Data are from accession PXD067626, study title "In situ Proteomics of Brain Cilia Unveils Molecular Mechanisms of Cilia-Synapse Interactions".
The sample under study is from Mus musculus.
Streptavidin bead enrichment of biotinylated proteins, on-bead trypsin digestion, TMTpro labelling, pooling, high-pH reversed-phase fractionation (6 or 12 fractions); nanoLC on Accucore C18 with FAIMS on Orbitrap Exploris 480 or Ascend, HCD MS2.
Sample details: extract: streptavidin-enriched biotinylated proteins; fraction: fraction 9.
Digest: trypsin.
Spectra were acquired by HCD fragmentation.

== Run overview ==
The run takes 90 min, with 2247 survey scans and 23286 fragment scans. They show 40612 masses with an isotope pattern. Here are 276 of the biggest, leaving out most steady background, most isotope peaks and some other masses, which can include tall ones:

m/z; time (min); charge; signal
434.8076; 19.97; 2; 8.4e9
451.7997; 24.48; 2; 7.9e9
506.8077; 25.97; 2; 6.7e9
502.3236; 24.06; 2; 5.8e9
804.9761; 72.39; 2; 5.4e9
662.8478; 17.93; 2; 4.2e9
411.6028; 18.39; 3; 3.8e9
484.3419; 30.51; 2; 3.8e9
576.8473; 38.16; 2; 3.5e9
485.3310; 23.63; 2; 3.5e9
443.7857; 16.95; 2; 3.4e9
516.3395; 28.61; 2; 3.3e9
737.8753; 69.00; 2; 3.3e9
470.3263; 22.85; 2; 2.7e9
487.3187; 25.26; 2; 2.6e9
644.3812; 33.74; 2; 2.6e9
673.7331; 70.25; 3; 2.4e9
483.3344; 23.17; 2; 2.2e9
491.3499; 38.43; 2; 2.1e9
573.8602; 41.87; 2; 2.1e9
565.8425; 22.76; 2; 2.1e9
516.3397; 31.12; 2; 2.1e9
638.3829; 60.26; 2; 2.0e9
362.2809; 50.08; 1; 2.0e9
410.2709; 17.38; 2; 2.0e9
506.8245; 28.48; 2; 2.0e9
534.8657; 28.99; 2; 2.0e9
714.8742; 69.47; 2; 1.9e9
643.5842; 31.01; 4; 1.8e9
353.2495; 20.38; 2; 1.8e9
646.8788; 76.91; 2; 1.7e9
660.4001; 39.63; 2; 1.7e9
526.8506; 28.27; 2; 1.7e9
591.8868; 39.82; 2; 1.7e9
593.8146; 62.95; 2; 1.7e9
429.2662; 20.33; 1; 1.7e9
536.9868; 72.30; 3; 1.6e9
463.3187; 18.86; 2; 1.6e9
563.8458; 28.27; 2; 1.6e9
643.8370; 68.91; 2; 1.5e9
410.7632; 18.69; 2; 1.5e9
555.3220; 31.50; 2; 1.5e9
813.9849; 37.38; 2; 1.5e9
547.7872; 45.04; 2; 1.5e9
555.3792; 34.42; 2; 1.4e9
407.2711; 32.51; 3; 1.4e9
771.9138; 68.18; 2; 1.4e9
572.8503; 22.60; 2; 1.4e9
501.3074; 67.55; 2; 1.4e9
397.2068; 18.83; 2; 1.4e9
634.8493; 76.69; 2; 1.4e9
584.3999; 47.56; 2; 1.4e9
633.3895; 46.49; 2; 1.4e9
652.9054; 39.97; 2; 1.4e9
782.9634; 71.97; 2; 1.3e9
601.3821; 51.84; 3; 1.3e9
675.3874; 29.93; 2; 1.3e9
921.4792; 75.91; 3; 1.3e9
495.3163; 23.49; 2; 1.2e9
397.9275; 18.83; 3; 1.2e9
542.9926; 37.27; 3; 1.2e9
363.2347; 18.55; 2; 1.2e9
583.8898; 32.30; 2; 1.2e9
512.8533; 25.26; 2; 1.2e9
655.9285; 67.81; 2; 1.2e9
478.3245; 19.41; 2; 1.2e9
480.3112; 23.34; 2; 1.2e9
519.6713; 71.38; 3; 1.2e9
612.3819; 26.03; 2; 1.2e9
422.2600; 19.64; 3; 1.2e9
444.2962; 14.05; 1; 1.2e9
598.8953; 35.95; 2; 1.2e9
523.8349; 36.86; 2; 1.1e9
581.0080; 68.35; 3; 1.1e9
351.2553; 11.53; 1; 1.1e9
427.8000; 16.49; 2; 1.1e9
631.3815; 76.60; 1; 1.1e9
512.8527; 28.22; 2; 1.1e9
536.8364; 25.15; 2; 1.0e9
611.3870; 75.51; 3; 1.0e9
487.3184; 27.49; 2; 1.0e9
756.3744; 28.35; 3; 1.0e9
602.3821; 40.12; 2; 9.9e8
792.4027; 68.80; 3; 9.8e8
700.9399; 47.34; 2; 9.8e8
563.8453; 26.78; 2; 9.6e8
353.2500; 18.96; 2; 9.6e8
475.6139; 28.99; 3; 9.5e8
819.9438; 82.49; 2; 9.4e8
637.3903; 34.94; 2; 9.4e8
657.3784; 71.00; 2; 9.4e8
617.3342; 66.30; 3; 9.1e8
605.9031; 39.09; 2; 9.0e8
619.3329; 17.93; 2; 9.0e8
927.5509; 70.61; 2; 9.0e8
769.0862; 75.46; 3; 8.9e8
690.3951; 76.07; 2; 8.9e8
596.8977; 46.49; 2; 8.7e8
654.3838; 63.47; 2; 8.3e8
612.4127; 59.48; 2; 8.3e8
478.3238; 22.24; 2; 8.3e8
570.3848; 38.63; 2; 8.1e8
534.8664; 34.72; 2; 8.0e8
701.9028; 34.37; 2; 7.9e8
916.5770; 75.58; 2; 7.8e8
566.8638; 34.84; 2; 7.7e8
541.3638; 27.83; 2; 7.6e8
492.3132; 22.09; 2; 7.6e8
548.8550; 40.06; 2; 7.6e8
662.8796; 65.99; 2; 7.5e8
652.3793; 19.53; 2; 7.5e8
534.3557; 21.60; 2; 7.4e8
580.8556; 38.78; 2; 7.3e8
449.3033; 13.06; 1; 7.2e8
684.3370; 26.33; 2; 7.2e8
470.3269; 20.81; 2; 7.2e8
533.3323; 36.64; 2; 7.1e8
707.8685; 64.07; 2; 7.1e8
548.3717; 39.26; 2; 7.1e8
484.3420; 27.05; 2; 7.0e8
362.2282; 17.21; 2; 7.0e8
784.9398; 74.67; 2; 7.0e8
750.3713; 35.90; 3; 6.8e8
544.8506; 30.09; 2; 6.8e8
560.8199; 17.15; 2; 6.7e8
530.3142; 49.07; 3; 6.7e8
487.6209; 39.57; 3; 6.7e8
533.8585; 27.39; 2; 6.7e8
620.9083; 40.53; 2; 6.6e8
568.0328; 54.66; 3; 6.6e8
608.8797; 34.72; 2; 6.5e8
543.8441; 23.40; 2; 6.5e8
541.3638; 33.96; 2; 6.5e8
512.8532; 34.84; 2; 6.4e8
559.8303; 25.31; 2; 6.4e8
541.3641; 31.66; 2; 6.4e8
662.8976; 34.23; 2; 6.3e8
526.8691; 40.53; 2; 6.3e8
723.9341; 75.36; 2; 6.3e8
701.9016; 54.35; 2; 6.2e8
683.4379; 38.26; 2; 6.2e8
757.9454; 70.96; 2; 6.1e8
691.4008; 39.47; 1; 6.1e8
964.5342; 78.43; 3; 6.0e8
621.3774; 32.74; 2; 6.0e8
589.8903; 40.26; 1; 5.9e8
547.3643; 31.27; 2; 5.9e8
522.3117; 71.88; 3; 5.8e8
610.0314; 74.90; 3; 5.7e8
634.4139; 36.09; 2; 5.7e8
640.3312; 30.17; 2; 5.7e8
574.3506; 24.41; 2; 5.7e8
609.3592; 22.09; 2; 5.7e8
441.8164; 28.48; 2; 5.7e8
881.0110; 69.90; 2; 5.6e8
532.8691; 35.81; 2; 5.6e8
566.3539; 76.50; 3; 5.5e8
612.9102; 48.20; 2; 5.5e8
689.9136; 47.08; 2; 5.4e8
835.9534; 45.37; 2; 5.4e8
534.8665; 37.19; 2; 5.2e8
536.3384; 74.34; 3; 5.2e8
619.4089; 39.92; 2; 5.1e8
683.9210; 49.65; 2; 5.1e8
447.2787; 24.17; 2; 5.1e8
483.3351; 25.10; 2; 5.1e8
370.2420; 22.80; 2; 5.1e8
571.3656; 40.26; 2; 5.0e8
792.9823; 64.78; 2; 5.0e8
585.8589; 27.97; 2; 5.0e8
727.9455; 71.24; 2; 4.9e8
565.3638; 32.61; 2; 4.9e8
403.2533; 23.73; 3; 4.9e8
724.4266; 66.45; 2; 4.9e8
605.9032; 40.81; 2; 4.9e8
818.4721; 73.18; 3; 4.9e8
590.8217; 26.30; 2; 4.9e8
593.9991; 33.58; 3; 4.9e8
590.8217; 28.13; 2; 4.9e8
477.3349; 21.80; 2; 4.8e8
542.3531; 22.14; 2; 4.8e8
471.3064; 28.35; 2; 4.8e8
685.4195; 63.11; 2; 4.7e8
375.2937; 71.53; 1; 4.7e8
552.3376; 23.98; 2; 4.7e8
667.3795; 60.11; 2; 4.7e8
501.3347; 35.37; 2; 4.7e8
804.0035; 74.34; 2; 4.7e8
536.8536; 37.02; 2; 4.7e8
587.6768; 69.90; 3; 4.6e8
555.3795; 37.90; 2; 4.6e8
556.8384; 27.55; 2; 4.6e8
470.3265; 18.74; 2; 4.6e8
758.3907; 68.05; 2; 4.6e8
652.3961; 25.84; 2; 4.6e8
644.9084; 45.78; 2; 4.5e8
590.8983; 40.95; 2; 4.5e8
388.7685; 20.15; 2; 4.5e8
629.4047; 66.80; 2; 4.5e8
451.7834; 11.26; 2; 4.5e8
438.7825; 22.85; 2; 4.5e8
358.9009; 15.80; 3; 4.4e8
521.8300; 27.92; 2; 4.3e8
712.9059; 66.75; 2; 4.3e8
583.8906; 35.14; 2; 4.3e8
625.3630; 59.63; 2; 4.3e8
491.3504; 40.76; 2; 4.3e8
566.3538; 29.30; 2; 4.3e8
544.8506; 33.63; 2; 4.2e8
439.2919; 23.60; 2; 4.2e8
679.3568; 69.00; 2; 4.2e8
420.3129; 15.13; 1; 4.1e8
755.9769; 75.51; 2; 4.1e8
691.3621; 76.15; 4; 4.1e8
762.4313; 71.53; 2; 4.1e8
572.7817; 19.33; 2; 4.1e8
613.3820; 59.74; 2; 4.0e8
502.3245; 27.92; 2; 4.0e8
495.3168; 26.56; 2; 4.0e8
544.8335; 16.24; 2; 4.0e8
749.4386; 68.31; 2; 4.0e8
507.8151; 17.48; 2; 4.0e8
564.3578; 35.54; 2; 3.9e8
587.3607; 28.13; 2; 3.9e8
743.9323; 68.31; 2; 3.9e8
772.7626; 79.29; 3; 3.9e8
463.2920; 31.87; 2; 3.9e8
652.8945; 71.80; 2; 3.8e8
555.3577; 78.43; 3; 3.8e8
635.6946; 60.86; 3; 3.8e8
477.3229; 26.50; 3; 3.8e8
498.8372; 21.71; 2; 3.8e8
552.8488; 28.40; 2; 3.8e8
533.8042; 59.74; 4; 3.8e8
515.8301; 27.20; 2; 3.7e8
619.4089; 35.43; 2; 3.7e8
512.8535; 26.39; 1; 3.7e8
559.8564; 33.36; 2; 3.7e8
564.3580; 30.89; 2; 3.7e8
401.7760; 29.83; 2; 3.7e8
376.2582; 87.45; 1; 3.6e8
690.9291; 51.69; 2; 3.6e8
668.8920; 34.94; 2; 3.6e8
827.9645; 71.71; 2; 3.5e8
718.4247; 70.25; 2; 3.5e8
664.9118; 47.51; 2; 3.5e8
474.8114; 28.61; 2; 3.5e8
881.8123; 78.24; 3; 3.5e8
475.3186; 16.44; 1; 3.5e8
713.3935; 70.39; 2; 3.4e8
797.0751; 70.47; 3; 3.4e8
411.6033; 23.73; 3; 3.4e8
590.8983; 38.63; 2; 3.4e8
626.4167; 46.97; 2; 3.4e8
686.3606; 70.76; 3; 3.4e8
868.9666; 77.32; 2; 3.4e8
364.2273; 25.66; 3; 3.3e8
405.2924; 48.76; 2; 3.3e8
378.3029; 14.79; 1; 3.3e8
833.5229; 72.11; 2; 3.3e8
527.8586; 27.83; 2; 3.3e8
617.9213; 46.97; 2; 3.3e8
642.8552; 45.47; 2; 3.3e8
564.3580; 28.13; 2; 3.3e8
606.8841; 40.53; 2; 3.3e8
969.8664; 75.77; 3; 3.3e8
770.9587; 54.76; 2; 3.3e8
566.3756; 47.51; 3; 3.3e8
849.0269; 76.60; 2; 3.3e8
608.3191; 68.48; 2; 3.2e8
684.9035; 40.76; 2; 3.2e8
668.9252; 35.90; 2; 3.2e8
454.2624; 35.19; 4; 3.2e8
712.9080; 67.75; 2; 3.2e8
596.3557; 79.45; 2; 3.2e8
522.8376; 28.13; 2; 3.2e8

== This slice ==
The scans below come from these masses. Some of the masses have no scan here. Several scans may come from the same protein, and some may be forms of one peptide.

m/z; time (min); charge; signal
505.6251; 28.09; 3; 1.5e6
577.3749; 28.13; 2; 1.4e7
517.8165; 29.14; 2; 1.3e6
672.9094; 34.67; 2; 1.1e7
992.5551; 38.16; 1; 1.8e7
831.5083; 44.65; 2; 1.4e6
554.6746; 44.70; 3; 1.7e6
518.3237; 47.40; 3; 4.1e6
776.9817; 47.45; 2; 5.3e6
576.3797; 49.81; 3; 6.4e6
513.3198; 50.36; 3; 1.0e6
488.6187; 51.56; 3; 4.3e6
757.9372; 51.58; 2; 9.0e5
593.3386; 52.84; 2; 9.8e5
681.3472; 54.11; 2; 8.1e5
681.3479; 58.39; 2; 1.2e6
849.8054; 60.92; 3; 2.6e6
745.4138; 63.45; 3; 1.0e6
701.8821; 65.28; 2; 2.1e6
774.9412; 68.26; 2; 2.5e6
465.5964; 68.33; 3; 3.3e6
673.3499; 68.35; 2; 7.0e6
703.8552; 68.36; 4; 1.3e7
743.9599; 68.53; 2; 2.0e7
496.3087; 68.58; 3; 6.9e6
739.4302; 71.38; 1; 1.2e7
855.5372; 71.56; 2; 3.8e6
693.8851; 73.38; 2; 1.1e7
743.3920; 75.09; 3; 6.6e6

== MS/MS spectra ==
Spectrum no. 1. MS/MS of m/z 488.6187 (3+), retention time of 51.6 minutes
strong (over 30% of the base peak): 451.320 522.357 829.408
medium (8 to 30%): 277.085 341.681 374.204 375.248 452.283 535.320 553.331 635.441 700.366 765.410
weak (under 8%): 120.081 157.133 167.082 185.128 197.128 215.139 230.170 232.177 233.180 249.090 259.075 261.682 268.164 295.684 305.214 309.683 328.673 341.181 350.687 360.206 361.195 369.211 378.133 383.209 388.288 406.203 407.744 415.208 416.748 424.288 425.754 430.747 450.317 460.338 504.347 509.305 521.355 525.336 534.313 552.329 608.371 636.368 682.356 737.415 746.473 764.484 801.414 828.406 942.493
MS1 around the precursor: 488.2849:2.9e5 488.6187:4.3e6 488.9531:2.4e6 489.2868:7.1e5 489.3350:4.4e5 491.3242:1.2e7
Possible identities:
#1 (+304.21)-FTM(+15.99)ELAK(+304.21): 99%
Protein: Glutamate dehydrogenase 1, mitochondrial (Glud1, P26443)
Fragment ions: 522.357 is y2; 829.408 is b4; 451.320 is y1; 535.320 is b2-18; 553.331 is b2; 700.366 is b3; 452.283 is b1; 765.410 is b4-64; 635.441 is y3; 277.085 is internal M(+15.99)E; 764.484 is y4; 801.414 is a4; 305.214 is tag ion; 636.368 is b3-64; 259.075 is internal M(+15.99)E-18; 378.133 is internal TM(+15.99)E; 424.288 is a1; 682.356 is b3-18; 157.133 is internal LA-28; 261.682 is y2^2; 746.473 is y4-18; 249.090 is internal TM(+15.99); 942.493 is b5; 120.081 is F immonium; 185.128 is internal LA; 504.347 is y2-18; 525.336 is a2

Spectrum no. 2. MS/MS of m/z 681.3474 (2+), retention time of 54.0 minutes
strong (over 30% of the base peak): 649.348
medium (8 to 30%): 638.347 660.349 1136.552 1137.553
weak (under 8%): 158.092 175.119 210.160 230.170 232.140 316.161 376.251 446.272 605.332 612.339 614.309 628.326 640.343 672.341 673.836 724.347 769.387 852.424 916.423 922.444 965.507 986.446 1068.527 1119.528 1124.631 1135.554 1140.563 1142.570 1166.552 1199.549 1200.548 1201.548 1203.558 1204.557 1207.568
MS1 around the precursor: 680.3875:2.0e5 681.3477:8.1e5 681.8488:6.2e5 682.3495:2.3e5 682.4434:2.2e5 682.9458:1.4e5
Possible identities:
#1 (+304.21)-AFDMM(+15.99)LTGR: 85%
Protein: Trifunctional enzyme subunit alpha, mitochondrial (Hadha, Q8BMS1)
Fragment ions: 649.348 is prec-64^2; 660.349 is y6-64; 638.347 is b3; 724.347 is y6; 672.341 is prec-18^2; 769.387 is b4; 376.251 is b1; 175.119 is y1; 922.444 is y8-64; 852.424 is b5-64; 916.423 is b5; 158.092 is y1-17; 316.161 is y3-17; 986.446 is y8; 232.140 is y2; 965.507 is b6-64; 446.272 is y4

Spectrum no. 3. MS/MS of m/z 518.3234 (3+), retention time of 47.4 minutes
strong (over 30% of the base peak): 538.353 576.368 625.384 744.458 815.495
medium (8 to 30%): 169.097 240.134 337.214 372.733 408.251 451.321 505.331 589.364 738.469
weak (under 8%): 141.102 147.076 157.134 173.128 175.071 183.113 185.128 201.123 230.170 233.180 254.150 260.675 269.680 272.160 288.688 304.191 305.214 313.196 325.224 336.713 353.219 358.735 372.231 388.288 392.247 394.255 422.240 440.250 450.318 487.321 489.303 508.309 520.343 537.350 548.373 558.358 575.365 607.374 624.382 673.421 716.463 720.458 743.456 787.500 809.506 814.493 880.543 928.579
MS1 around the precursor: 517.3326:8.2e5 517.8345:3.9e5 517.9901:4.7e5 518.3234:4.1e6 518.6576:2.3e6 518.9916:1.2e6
Possible identities:
#1 (+304.21)-SLAPAAISSK(+304.21): 99%
Protein: Protein bassoon (Bsn, O88737)
Fragment ions: 625.384 is y3; 576.368 is b3; 815.495 is b6; 538.353 is y2; 744.458 is b5; 451.321 is y1; 240.134 is internal APA; 738.469 is y4; 169.097 is internal AP; 505.331 is b2; 141.102 is internal AP-28; 157.134 is internal LA-28; 607.374 is y3-18; 809.506 is y5; 201.123 is internal IS; 787.500 is a6; 392.247 is b1; 928.579 is b7; 716.463 is a5; 548.373 is a3; 173.128 is internal IS-28; 305.214 is tag ion; 147.076 is internal SS-28; 272.160 is internal AIS; 269.680 is y2^2; 520.343 is y2-18; 254.150 is internal AIS-18; 260.675 is y2-18^2; 880.543 is y6; 175.071 is internal SS; 304.191 is y3-18^2; 487.321 is b2-18; 185.128 is internal LA; 720.458 is y4-18; 673.421 is b4; 313.196 is y3^2; 353.219 is internal LAPA; 558.358 is b3-18; 489.303 is y7^2; 440.250 is internal PAAIS; 183.113 is internal IS-18

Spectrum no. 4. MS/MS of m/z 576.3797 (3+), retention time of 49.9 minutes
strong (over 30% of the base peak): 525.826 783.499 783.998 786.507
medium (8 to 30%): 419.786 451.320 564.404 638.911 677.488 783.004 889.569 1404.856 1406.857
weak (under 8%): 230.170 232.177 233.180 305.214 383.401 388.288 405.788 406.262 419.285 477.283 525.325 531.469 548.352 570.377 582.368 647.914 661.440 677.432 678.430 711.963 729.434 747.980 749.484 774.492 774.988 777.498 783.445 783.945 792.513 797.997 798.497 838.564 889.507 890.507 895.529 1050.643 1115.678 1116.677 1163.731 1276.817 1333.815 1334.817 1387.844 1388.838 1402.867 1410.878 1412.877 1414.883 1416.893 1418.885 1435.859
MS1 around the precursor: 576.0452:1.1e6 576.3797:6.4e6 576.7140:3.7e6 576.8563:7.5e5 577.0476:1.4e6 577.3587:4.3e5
Possible identities:
#1 (+304.21)-TK(+304.21)PDILK(+304.21): 99%
Protein: Protein zyg-11 homolog B (Zyg11b, Q3UFS0)
Fragment ions: 525.826 is b4^2; 889.569 is y5; 677.488 is y3; 419.786 is b2^2; 451.320 is y1; 638.911 is b6^2; 564.404 is y2; 582.368 is b5^2; 305.214 is tag ion; 661.440 is y6^2; 406.262 is b1; 1050.643 is b4; 570.377 is prec-18^3; 792.513 is y4; 838.564 is b2; 1276.817 is b6; 1163.731 is b5

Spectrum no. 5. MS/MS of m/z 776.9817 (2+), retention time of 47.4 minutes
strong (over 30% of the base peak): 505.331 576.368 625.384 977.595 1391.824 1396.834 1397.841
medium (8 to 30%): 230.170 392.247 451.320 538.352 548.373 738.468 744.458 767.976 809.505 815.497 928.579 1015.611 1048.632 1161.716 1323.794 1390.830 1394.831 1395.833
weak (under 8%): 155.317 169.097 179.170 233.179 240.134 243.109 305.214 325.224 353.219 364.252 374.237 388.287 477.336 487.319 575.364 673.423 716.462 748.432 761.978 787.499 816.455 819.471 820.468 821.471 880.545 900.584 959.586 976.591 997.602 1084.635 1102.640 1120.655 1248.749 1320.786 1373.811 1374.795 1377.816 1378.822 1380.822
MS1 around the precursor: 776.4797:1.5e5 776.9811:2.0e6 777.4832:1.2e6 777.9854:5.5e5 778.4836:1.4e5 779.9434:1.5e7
Same neutral mass as scan 3, in a different charge state and at about the same time. Recurring here: scan 3's b6, b7, y1, y2, y3, y4, y5 and y6.
Possible identities:
#1 (+304.21)-SLAPAAISSK(+304.21): 99%
Protein: Protein bassoon (Bsn, O88737)
Fragment ions: 977.595 is y7; 576.368 is b3; 625.384 is y3; 505.331 is b2; 815.497 is b6; 392.247 is b1; 1048.632 is y8; 928.579 is b7; 738.468 is y4; 809.505 is y5; 538.352 is y2; 744.458 is b5; 767.976 is prec-18^2; 451.320 is y1; 1161.716 is y9; 548.373 is a3; 1015.611 is b8; 477.336 is a2; 305.214 is tag ion; 487.319 is b2-18; 240.134 is internal APA; 880.545 is y6; 1102.640 is b9; 959.586 is y7-18; 364.252 is a1; 1084.635 is b9-18; 716.462 is a5; 787.499 is a6; 900.584 is a7; 169.097 is internal AP; 353.219 is internal LAPA; 673.423 is b4; 997.602 is b8-18

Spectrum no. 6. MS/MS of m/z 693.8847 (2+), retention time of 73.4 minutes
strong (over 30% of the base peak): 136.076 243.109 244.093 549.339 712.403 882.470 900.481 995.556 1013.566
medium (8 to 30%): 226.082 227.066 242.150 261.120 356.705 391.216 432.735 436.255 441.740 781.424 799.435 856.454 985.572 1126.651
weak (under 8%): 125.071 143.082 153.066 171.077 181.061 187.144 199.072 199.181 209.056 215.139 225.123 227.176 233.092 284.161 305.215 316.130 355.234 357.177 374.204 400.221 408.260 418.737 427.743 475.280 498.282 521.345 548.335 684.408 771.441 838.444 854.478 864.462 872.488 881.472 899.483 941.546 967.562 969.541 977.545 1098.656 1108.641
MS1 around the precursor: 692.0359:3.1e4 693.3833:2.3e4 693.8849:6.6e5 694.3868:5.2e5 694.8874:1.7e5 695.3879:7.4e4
Possible identities:
#1 (+304.21)-MIYSTLLQN: 99%
Protein: Mitochondrial outer membrane protein SLC25A46 (Slc25a46, Q9CQS4)
Fragment ions: 882.470 is b5-18; 900.481 is b5; 1013.566 is b6; 549.339 is b2; 243.109 is y2-18; 712.403 is b3; 995.556 is b6-18; 136.076 is Y immonium; 244.093 is y2-17; 1126.651 is b7; 799.435 is b4; 436.255 is b1; 781.424 is b4-18; 242.150 is internal LQ; 261.120 is y2; 985.572 is a6; 872.488 is a5; 357.177 is y3-17; 199.181 is internal LL-28; 374.204 is y3; 408.260 is a1; 684.408 is a3; 1098.656 is a7; 521.345 is a2; 227.176 is internal LL; 187.144 is internal TL-28; 215.139 is internal TL; 771.441 is a4; 305.215 is tag ion; 355.234 is internal LLQ; 1108.641 is b7-18

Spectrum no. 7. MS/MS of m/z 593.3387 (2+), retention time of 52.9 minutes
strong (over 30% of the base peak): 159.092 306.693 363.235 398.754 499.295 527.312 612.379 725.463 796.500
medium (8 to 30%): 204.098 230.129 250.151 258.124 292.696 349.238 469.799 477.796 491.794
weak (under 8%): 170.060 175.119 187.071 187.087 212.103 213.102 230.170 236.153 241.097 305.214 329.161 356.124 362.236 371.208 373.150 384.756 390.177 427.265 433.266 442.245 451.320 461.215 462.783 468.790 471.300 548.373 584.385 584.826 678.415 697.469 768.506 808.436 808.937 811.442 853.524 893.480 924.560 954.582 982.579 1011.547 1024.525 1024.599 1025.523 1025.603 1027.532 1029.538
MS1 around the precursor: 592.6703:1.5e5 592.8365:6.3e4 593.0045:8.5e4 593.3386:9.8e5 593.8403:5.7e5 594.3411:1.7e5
Possible identities:
#1 (+304.21)-GHLIAWAN: 99%
Protein: Vacuolar protein sorting-associated protein 41 homolog (Vps41, Q5KU39)
Fragment ions: 398.754 is b5^2; 499.295 is b2; 363.235 is b4^2; 796.500 is b5; 612.379 is b3; 527.312 is b7^2; 725.463 is b4; 159.092 is W immonium; 258.124 is internal AW; 204.098 is y2; 230.129 is internal AW-28; 491.794 is b6^2; 584.385 is a3; 390.177 is y3; 329.161 is internal AWA; 697.469 is a4; 373.150 is y3-17; 187.071 is y2-17; 471.300 is a2; 362.236 is b1; 982.579 is b6; 584.826 is prec-17^2; 768.506 is a5; 461.215 is y4; 371.208 is internal IAW; 954.582 is a6; 442.245 is internal IAWA; 305.214 is tag ion

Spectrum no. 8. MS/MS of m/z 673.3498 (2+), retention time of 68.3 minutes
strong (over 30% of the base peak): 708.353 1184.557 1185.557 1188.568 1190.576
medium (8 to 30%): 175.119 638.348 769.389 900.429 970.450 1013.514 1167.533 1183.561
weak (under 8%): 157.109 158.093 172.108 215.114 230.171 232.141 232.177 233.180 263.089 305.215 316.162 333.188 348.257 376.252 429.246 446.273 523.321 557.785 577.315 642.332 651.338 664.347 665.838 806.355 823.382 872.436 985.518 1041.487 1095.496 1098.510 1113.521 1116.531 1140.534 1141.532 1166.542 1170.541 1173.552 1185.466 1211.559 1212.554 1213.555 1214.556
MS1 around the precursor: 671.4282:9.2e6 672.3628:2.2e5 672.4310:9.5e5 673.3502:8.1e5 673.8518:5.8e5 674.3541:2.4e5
Against scan 2, the neutral mass is about 16.00 Da lighter. The peaks in common include scan 2's b1, b3, b4, y1, y2 and y4. Moved by the same mass: scan 2's b5 to 900.429, y6 to 708.353, y8 to 970.450.
Possible identities:
#1 (+304.21)-AFDMMLTGR: 99%
Protein: Trifunctional enzyme subunit alpha, mitochondrial (Hadha, Q8BMS1)
Fragment ions: 708.353 is y6; 638.348 is b3; 900.429 is b5; 769.389 is b4; 970.450 is y8; 175.119 is y1; 1013.514 is b6; 376.252 is b1; 158.093 is y1-17; 823.382 is y7; 316.162 is y3-17; 664.347 is prec-18^2; 333.188 is y3; 215.114 is y2-17; 232.141 is y2; 577.315 is y5; 872.436 is a5; 523.321 is b2; 446.273 is y4; 348.257 is a1; 305.215 is tag ion; 429.246 is y4-17; 806.355 is y7-17; 985.518 is a6; 157.109 is y1-18

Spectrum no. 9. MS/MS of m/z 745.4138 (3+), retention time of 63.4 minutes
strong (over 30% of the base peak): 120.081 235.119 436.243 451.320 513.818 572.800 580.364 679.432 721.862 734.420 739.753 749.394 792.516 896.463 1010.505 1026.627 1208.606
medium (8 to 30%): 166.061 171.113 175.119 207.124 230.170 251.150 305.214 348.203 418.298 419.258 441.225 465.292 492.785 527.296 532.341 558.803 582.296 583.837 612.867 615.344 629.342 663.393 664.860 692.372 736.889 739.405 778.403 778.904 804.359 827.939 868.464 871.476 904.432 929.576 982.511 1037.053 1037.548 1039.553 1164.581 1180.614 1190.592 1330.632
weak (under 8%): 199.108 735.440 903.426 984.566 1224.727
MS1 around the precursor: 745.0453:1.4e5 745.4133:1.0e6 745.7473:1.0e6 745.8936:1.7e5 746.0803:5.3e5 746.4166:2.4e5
Possible identities:
#1 (+304.21)-NLC(+57.02)GFNPTPHLVEK(+304.21): 99%
Protein: Protein bassoon (Bsn, O88737)
Fragment ions: 1010.505 is b6; 679.432 is y3; 235.119 is internal PH; 1026.627 is y6; 792.516 is y4; 513.818 is y6^2; 580.364 is y2; 749.394 is b4; 1208.606 is b8; 451.320 is y1; 120.081 is F immonium; 896.463 is b5; 734.420 is y10-18^2; 721.862 is b10^2; 692.372 is b3; 207.124 is internal PH-28; 532.341 is b2; 929.576 is y5; 419.258 is b1; 171.113 is internal PT-28; 778.904 is b11^2 isotope; 868.464 is a5; 465.292 is y5^2; 348.203 is internal PHL; 982.511 is a6; 827.939 is b12^2; 305.214 is tag ion; 739.405 is prec-18^3; 1180.614 is a8; 612.867 is y8^2; 251.150 is internal HL; 778.403 is b11^2; 1190.592 is b8-18; 1224.727 is y8; 199.108 is internal PT

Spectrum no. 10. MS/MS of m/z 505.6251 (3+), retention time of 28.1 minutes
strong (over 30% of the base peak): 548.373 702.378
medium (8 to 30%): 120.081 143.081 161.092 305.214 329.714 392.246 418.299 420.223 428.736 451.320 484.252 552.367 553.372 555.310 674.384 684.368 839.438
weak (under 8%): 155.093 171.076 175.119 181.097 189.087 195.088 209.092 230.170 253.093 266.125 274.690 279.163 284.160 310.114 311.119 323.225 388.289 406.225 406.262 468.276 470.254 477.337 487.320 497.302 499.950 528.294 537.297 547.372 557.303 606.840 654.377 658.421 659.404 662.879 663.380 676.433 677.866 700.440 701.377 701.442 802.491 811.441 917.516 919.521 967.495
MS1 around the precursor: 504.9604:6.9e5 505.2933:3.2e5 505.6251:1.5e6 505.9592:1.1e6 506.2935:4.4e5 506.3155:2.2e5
Possible identities:
#1 (+304.21)-YSFHQPK(+304.21): 99%
Protein: Tripeptidyl-peptidase 2 (Tpp2, Q64514)
Fragment ions: 548.373 is y2; 702.378 is b3; 451.320 is y1; 839.438 is b4; 120.081 is F immonium; 484.252 is b5^2; 420.223 is b4^2; 555.310 is b2; 684.368 is b3-18; 305.214 is tag ion; 674.384 is a3; 811.441 is a4; 266.125 is internal HQ; 274.690 is y2^2; 659.404 is y3-17; 468.276 is b1; 658.421 is y3-18; 967.495 is b5; 499.950 is prec-17^3; 676.433 is y3; 537.297 is b2-18

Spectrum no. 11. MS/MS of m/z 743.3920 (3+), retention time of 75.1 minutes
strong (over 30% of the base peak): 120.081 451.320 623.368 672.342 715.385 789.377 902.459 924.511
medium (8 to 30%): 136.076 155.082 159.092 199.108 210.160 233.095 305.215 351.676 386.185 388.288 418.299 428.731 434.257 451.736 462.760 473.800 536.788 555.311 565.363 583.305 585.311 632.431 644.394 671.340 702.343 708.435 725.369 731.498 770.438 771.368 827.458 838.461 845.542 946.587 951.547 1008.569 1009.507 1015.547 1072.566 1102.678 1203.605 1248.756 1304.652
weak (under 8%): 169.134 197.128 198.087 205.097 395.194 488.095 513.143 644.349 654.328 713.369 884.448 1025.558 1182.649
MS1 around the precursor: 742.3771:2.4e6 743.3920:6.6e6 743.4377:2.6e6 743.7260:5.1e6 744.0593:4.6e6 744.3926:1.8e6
Possible identities:
#1 (+304.21)-SYM(+15.99)SILGMTPGFGDK(+304.21): 99%
Protein: Glutamate dehydrogenase 1, mitochondrial (Glud1, P26443)
Fragment ions: 924.511 is y6; 451.320 is y1; 789.377 is b4; 120.081 is F immonium; 902.459 is b5; 623.368 is y3; 462.760 is y6^2; 771.368 is b4-18; 1015.547 is b6; 827.458 is y5; 1072.566 is b7; 155.082 is internal PG; 770.438 is y4; 136.076 is Y immonium; 702.343 is b3; 1304.652 is b9; 555.311 is b2; 199.108 is internal TP; 305.215 is tag ion; 233.095 is internal MT; 838.461 is b5-64; 1203.605 is b8; 1008.569 is b7-64; 951.547 is b6-64; 1025.558 is y7; 884.448 is b5-18; 205.097 is internal GF

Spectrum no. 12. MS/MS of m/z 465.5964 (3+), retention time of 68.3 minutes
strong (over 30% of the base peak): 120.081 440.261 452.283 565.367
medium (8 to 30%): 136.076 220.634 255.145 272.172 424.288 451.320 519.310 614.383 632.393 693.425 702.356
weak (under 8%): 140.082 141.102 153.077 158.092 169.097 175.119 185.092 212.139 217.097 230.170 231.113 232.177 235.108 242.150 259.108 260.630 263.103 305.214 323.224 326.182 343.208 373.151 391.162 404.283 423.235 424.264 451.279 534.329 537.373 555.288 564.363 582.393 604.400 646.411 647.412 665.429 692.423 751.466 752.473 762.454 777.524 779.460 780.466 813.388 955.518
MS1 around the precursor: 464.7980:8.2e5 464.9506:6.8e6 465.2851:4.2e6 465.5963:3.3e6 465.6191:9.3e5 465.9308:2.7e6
Possible identities:
#1 (+304.21)-FLQFDPAPR: 99%
Protein: Serine/threonine-protein phosphatase 2A catalytic subunit alpha isoform (Ppp2ca, P63330) (or a close relative)
Fragment ions: 440.261 is y4; 120.081 is F immonium; 452.283 is b1; 565.367 is b2; 693.425 is b3; 255.145 is y2-17; 220.634 is y4^2; 272.172 is y2; 702.356 is y6; 424.288 is a1; 305.214 is tag ion; 343.208 is y3; 555.288 is y5; 175.119 is y1; 263.103 is internal FD; 537.373 is a2; 141.102 is internal PA-28; 423.235 is y4-17; 665.429 is a3; 235.108 is internal FD-28; 813.388 is y7-17; 955.518 is b5; 242.150 is internal LQ; 169.097 is internal PA; 326.182 is y3-17; 158.092 is y1-17; 391.162 is internal QFD

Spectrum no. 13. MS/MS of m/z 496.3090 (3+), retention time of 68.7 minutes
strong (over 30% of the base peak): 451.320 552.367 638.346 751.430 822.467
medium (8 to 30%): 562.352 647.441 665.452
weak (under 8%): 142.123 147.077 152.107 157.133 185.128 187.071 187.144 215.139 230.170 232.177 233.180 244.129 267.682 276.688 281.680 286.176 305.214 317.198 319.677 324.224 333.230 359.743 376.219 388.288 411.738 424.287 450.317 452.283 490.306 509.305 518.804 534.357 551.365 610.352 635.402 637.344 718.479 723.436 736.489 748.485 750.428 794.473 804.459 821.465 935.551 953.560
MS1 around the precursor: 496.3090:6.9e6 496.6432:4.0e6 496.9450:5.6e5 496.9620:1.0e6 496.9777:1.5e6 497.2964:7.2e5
Possible identities:
#1 (+304.21)-FGELALTK(+304.21): 99%
Protein: Trifunctional enzyme subunit alpha, mitochondrial (Hadha, Q8BMS1)
Fragment ions: 638.346 is b3; 552.367 is y2; 822.467 is b5; 751.430 is b4; 451.320 is y1; 665.452 is y3; 647.441 is y3-18; 718.479 is y4-18; 509.305 is b2; 324.224 is y3-18^2; 452.283 is b1; 157.133 is internal LA-28; 610.352 is a3; 359.743 is y4-18^2; 736.489 is y4; 276.688 is y2^2; 723.436 is a4; 935.551 is b6; 215.139 is internal LT; 187.144 is internal LT-28; 305.214 is tag ion; 794.473 is a5; 490.306 is prec-18^3; 534.357 is y2-18; 187.071 is internal GE; 267.682 is y2-18^2; 185.128 is internal LA; 804.459 is b5-18; 286.176 is internal ALT; 333.230 is y3^2; 424.287 is a1

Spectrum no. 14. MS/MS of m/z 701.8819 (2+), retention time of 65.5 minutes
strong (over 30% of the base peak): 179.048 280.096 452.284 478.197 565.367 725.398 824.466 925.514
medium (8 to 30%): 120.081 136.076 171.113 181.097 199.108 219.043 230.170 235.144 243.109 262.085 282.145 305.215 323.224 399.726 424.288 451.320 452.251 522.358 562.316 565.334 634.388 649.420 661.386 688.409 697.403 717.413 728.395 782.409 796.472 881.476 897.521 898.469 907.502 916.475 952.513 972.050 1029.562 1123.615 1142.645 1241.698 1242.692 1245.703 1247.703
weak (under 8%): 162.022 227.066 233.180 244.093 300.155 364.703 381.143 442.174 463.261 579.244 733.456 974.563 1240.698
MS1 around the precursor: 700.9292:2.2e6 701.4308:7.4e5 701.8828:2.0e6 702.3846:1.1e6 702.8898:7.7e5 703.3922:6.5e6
Relative to scan 6, the neutral mass is about 15.99 Da heavier. Shifted by that mass: that scan's b1 to 452.251, b2 to 565.334, b3 to 728.395, b5 to 916.475, b6 to 1029.562.
Possible identities:
#1 (+304.21)-M(+15.99)IYSTLLQN: 80%
Protein: Mitochondrial outer membrane protein SLC25A46 (Slc25a46, Q9CQS4), if the peptide is right
Fragment ions: 136.076 is Y immonium; 916.475 is b5; 305.215 is tag ion; 728.395 is b3; 1029.562 is b6; 243.109 is y2-18; 898.469 is b5-18; 565.334 is b2; 1142.645 is b7; 452.251 is b1; 244.093 is y2-17

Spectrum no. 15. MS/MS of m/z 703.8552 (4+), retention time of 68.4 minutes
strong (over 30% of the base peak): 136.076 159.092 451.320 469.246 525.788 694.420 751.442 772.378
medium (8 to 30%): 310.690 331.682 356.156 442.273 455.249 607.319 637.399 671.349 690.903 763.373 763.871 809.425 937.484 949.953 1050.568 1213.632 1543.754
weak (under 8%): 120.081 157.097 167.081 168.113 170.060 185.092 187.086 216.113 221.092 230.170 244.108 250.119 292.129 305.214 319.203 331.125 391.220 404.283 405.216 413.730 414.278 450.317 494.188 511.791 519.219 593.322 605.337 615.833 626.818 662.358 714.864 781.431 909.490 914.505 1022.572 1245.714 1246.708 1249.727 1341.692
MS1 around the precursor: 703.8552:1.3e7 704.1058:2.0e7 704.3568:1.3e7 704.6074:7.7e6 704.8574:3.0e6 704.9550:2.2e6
Possible identities:
#1 (+304.21)-HYGFQLYQSDPSGNYGGWK(+304.21): 99%
Protein: Proteasome subunit alpha type-4 (Psma4, Q9R1P0)
Fragment ions: 451.320 is y1; 751.442 is y4; 136.076 is Y immonium; 469.246 is b5^2; 159.092 is W immonium; 772.378 is b10^2; 694.420 is y3; 525.788 is b6^2; 637.399 is y2; 937.484 is b5; 442.273 is b1; 1543.754 is b10; 1050.568 is b6; 356.156 is internal PSGN; 671.349 is b8^2; 809.425 is b4; 310.690 is y2-17^2; 1213.632 is b7; 607.319 is b7^2; 763.871 is b10-17^2; 949.953 is b14^2; 331.682 is b3^2; 763.373 is b10-18^2; 605.337 is b2; 405.216 is b4^2; 1341.692 is b8; 914.505 is y5; 662.358 is b3; 305.214 is tag ion; 519.219 is internal PSGNY; 185.092 is internal PS; 244.108 is internal GW; 909.490 is a5; 292.129 is internal YQ; 216.113 is internal GW-28; 120.081 is F immonium; 157.097 is internal PS-28; 167.081 is internal PS-18; 781.431 is a4; 319.203 is y2^2; 714.864 is b9^2; 331.125 is internal QSD; 414.278 is a1; 221.092 is internal YG; 494.188 is internal YQSD; 626.818 is y9-17^2; 1022.572 is a6

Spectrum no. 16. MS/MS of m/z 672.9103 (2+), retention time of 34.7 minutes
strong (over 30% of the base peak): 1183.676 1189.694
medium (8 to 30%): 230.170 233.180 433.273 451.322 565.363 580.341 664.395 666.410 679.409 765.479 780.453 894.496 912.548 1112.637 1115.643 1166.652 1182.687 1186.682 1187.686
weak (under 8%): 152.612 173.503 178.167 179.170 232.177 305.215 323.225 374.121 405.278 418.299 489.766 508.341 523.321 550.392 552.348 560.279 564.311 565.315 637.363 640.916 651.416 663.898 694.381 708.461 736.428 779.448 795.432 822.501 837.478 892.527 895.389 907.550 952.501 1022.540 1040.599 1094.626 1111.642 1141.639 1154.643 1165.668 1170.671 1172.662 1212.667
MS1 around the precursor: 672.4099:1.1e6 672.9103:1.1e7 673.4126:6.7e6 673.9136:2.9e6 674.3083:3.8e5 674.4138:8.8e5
Possible identities:
#1 (+304.21)-QFVTGGK(+304.21): 99%
Protein: Vacuolar protein sorting-associated protein 41 homolog (Vps41, Q5KU39)
Fragment ions: 666.410 is y4; 433.273 is b1; 912.548 is y6; 679.409 is b3; 580.341 is b2; 664.395 is prec-17^2; 451.322 is y1; 765.479 is y5; 565.363 is y3; 894.496 is b6; 780.453 is b4; 305.215 is tag ion; 508.341 is y2; 837.478 is b5; 405.278 is a1; 651.416 is a3; 552.348 is a2

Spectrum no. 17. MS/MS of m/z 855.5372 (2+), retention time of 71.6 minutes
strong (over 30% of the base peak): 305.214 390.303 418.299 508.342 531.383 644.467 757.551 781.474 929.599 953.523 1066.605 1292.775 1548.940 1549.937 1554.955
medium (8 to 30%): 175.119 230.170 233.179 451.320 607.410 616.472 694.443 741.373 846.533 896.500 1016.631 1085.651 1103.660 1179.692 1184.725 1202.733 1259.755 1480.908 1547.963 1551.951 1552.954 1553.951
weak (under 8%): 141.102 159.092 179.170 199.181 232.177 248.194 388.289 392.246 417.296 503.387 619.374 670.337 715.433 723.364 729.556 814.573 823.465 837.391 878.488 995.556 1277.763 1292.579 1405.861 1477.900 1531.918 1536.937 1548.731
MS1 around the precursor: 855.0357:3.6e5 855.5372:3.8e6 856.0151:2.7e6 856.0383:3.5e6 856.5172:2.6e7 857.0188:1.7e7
Possible identities:
#1 (+304.21)-LLIIGN(+0.98)SSVGK(+304.21): 45%
#2 (+304.21)-ILIIGN(+0.98)SSVGK(+304.21): 45%
Protein: Ras-related protein Rab-3A (Rab3a, P63011) (or a close relative)
Fragment ions (top candidate): 418.299 is b1; 644.467 is b3; 531.383 is b2; 953.523 is y7; 1066.605 is y8; 757.551 is b4; 781.474 is y5; 508.342 is y2; 1292.775 is y10; 929.599 is b6; 390.303 is a1; 305.214 is tag ion; 1179.692 is y9; 451.320 is y1; 694.443 is y4; 1202.733 is b9; 896.500 is y6; 1103.660 is b8; 607.410 is y3; 1184.725 is b9-18; 1016.631 is b7; 1085.651 is b8-18; 846.533 is prec-18^2; 616.472 is a3; 1259.755 is b10; 814.573 is b5; 729.556 is a4; 503.387 is a2; 878.488 is y6-18

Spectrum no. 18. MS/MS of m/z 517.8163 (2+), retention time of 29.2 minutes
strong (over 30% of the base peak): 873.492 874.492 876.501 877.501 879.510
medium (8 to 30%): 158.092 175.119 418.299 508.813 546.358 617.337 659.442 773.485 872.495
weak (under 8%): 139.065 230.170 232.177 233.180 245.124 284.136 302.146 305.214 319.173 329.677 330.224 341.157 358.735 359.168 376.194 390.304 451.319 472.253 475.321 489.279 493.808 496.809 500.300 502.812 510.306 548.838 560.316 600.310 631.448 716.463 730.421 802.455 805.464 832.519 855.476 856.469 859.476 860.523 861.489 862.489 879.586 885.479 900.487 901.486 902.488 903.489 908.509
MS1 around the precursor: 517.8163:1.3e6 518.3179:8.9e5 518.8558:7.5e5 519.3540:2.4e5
Possible identities:
#1 (+304.21)-LGALGGSR: 99%
Protein: Regulator of microtubule dynamics protein 3 (Rmdn3, Q3UJU9)
Fragment ions: 617.337 is y7; 175.119 is y1; 659.442 is b4; 508.813 is prec-18^2; 546.358 is b3; 418.299 is b1; 158.092 is y1-17; 773.485 is b6; 716.463 is b5; 359.168 is y4-17; 860.523 is b7; 302.146 is y3-17; 245.124 is y2-17; 390.304 is a1; 489.279 is y5; 475.321 is b2; 376.194 is y4; 305.214 is tag ion; 472.253 is y5-17; 560.316 is y6; 600.310 is y7-17; 832.519 is a7; 319.173 is y3; 631.448 is a4

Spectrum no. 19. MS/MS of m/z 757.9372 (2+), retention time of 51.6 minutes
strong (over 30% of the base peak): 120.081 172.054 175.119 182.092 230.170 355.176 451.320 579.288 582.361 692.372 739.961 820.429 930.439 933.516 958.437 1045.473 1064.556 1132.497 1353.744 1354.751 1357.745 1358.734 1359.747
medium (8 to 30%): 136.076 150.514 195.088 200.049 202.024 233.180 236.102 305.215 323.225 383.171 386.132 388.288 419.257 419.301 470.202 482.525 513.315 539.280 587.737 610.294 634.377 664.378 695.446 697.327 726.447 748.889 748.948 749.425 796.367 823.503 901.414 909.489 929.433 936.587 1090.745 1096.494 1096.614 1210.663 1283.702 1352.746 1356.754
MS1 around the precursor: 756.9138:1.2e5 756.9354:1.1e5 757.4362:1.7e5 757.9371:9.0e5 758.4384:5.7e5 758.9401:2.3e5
Possible identities:
#1 (+304.21)-NC(+57.02)IQLMK(+304.21): 99%
Protein: Tripeptidyl-peptidase 2 (Tpp2, Q64514)
Fragment ions: 451.320 is y1; 820.429 is b4; 933.516 is b5; 1064.556 is b6; 579.288 is b2; 692.372 is b3; 582.361 is y2; 749.425 is prec-17^2; 695.446 is y3; 823.503 is y4; 305.215 is tag ion; 936.587 is y5; 1096.614 is y6; 419.257 is b1; 664.378 is a3

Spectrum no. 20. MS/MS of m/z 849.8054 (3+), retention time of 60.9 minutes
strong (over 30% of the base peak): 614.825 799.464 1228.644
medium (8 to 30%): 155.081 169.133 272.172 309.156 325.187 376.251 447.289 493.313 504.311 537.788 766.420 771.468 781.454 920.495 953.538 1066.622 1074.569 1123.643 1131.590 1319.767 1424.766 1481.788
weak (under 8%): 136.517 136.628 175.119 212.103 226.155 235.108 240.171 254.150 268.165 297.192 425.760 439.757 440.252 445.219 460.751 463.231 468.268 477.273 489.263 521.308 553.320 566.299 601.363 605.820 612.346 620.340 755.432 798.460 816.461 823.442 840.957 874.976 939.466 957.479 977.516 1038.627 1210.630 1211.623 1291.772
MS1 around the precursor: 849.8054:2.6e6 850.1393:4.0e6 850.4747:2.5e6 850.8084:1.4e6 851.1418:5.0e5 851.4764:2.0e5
Possible identities:
#1 (+304.21)-AAGPPTPGLGPVPGPGPGPGPGSVPR: 99%
Protein: Protein bassoon (Bsn, O88737)
Fragment ions: 1228.644 is y14; 614.825 is y14^2; 799.464 is b6; 504.311 is b3; 155.081 is internal GP; 537.788 is y12^2; 1066.622 is b9; 1123.643 is b10; 920.495 is y10; 1319.767 is b12; 781.454 is b6-18; 1074.569 is y12; 766.420 is y8; 447.289 is b2; 272.172 is y2; 1424.766 is y16; 953.538 is b8; 376.251 is b1; 1481.788 is y17; 309.156 is internal PGPG; 325.187 is internal PGLG; 1131.590 is y13; 771.468 is a6; 460.751 is y10^2; 566.299 is y13^2; 521.308 is internal PGLGPV; 977.516 is y11; 612.346 is y6; 823.442 is y9; 874.976 is y20^2; 1038.627 is a9; 1291.772 is a12; 268.165 is internal PGL; 605.820 is y14-18^2; 1211.623 is y14-17; 601.363 is b4; 212.103 is internal GPG; 175.119 is y1; 489.263 is y11^2; 1210.630 is y14-18; 463.231 is internal PGPGPG; 254.150 is internal GPV

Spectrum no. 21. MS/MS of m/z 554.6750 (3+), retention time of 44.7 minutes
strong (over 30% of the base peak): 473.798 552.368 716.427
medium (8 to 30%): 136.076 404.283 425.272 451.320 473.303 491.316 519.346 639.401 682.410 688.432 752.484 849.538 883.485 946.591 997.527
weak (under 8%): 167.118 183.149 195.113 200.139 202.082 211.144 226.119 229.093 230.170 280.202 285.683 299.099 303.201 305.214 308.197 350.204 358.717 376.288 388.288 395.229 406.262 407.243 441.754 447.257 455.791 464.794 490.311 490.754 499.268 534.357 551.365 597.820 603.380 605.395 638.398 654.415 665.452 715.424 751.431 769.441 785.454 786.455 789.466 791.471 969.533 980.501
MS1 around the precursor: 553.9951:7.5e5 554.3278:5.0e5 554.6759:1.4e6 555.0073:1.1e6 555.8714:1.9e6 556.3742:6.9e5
Possible identities:
#1 (+304.21)-VSPQPPLSTK(+304.21): 99%
Protein: Protein bassoon (Bsn, O88737)
Fragment ions: 473.798 is y6^2; 716.427 is b4; 552.368 is y2; 639.401 is y3; 491.316 is b2; 451.320 is y1; 849.538 is y5; 688.432 is a4; 404.283 is b1; 946.591 is y6; 425.272 is y5^2; 752.484 is y4; 473.303 is b2-18; 308.197 is internal PPL; 183.149 is internal PL-28; 226.119 is internal PQ; 464.794 is y6-18^2; 395.229 is internal PPLS; 211.144 is internal PL; 305.214 is tag ion; 376.288 is a1; 195.113 is internal PP; 167.118 is internal PP-28; 534.357 is y2-18

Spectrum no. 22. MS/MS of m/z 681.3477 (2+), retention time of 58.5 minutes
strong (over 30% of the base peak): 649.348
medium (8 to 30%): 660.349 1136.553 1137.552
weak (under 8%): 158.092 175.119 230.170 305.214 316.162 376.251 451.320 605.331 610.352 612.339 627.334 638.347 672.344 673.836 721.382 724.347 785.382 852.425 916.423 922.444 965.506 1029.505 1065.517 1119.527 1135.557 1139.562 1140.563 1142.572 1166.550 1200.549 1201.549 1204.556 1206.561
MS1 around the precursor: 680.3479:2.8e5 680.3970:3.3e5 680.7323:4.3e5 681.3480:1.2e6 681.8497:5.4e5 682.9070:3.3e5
Same precursor as scan 2, but 5 min later. A modification may sit on another residue here, which would move the fragments between the two sites. Recurring here: that scan's b1, b3, b5, y1 and y6.
Possible identities:
#1 (+304.21)-AFDM(+15.99)MLTGR: 85%
Protein: Trifunctional enzyme subunit alpha, mitochondrial (Hadha, Q8BMS1)
Fragment ions: 649.348 is prec-64^2; 660.349 is y6-64; 638.347 is b3; 724.347 is y6; 376.251 is b1; 175.119 is y1; 316.162 is y3-17; 852.425 is b5-64; 785.382 is b4; 922.444 is y8-64; 916.423 is b5; 610.352 is a3; 158.092 is y1-17; 672.344 is prec-18^2; 965.506 is b6-64; 721.382 is b4-64; 1029.505 is b6; 305.214 is tag ion

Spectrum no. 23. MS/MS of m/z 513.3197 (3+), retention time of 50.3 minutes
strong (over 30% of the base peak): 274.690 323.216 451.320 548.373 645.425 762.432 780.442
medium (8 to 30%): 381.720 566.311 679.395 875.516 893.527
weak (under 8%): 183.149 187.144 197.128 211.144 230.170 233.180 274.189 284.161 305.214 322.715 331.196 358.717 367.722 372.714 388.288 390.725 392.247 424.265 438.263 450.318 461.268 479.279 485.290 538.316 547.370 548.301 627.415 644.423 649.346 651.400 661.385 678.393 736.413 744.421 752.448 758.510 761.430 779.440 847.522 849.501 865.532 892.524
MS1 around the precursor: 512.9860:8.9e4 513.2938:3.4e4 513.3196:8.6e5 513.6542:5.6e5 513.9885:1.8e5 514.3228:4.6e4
Possible identities:
#1 (+304.21)-SSSLTLPPK(+304.21): 99%
Protein: Tripeptidyl-peptidase 2 (Tpp2, Q64514)
Fragment ions: 323.216 is y3^2; 645.425 is y3; 548.373 is y2; 762.432 is b5-18; 780.442 is b5; 274.690 is y2^2; 451.320 is y1; 893.527 is b6; 679.395 is b4; 566.311 is b3; 875.516 is b6-18; 548.301 is b3-18; 865.532 is a6; 479.279 is b2; 752.448 is a5; 651.400 is a4; 392.247 is b1; 661.385 is b4-18; 305.214 is tag ion; 627.415 is y3-18; 758.510 is y4; 461.268 is b2-18; 183.149 is internal LP-28; 538.316 is a3; 211.144 is internal LP

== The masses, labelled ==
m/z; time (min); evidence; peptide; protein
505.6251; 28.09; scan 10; (+304.21)-YSFHQPK(+304.21); Tpp2
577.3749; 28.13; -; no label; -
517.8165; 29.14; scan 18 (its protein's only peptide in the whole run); (+304.21)-LGALGGSR; Rmdn3 (rests on one peptide)
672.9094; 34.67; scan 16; (+304.21)-QFVTGGK(+304.21); Vps41
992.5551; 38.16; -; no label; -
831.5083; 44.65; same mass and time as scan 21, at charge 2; (+304.21)-VSPQPPLSTK(+304.21); Bsn
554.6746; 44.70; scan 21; (+304.21)-VSPQPPLSTK(+304.21); Bsn
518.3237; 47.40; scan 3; (+304.21)-SLAPAAISSK(+304.21); Bsn
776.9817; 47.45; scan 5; (+304.21)-SLAPAAISSK(+304.21); Bsn
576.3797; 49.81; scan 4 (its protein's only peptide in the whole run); (+304.21)-TK(+304.21)PDILK(+304.21); Zyg11b (rests on one peptide)
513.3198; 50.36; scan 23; (+304.21)-SSSLTLPPK(+304.21); Tpp2
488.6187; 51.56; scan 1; (+304.21)-FTM(+15.99)ELAK(+304.21); Glud1
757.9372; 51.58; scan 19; (+304.21)-NC(+57.02)IQLMK(+304.21); Tpp2
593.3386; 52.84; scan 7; (+304.21)-GHLIAWAN; Vps41
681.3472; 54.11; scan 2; (+304.21)-AFDMM(+15.99)LTGR; Hadha
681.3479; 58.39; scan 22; (+304.21)-AFDM(+15.99)MLTGR; Hadha
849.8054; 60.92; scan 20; (+304.21)-AAGPPTPGLGPVPGPGPGPGPGSVPR; Bsn
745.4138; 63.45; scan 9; (+304.21)-NLC(+57.02)GFNPTPHLVEK(+304.21); Bsn
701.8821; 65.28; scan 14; (+304.21)-M(+15.99)IYSTLLQN (uncertain); Slc25a46, if the peptide is right
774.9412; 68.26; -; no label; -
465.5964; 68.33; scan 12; (+304.21)-FLQFDPAPR; Ppp2ca (or a close relative)
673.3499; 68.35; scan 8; (+304.21)-AFDMMLTGR; Hadha
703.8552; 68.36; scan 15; (+304.21)-HYGFQLYQSDPSGNYGGWK(+304.21); Psma4
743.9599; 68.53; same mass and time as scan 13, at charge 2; (+304.21)-FGELALTK(+304.21); Hadha
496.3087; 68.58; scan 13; (+304.21)-FGELALTK(+304.21); Hadha
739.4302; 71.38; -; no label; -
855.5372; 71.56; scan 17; (+304.21)-LLIIGN(+0.98)SSVGK(+304.21) (I or L uncertain); Rab3a (or a close relative)
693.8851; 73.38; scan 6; (+304.21)-MIYSTLLQN; Slc25a46
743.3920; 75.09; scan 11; (+304.21)-SYM(+15.99)SILGMTPGFGDK(+304.21); Glud1

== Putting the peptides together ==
- Scans 1 and 11: 2 peptides of Glutamate dehydrogenase 1, mitochondrial (Glud1, P26443). These scans cover residues 205-211 and 288-302 of its 558 residues.
- Scans 2, 8, 13 and 22: 2 peptides of Trifunctional enzyme subunit alpha, mitochondrial (Hadha, Q8BMS1). These scans cover residues 197-205 and 327-334 of its 763 residues.
- Scans 3, 5, 9, 20 and 21: 4 peptides of Protein bassoon (Bsn, O88737). These scans cover residues 50-75, 300-309, 493-506 and 3356-3365 of its 3942 residues.
- Scans 7 and 16: 2 peptides of Vacuolar protein sorting-associated protein 41 homolog (Vps41, Q5KU39). These scans cover residues 142-148 and 180-187 of its 853 residues.
- Scans 10, 19 and 23: 3 peptides of Tripeptidyl-peptidase 2 (Tpp2, Q64514). These scans cover residues 826-832, 936-944 and 1230-1236 of its 1262 residues.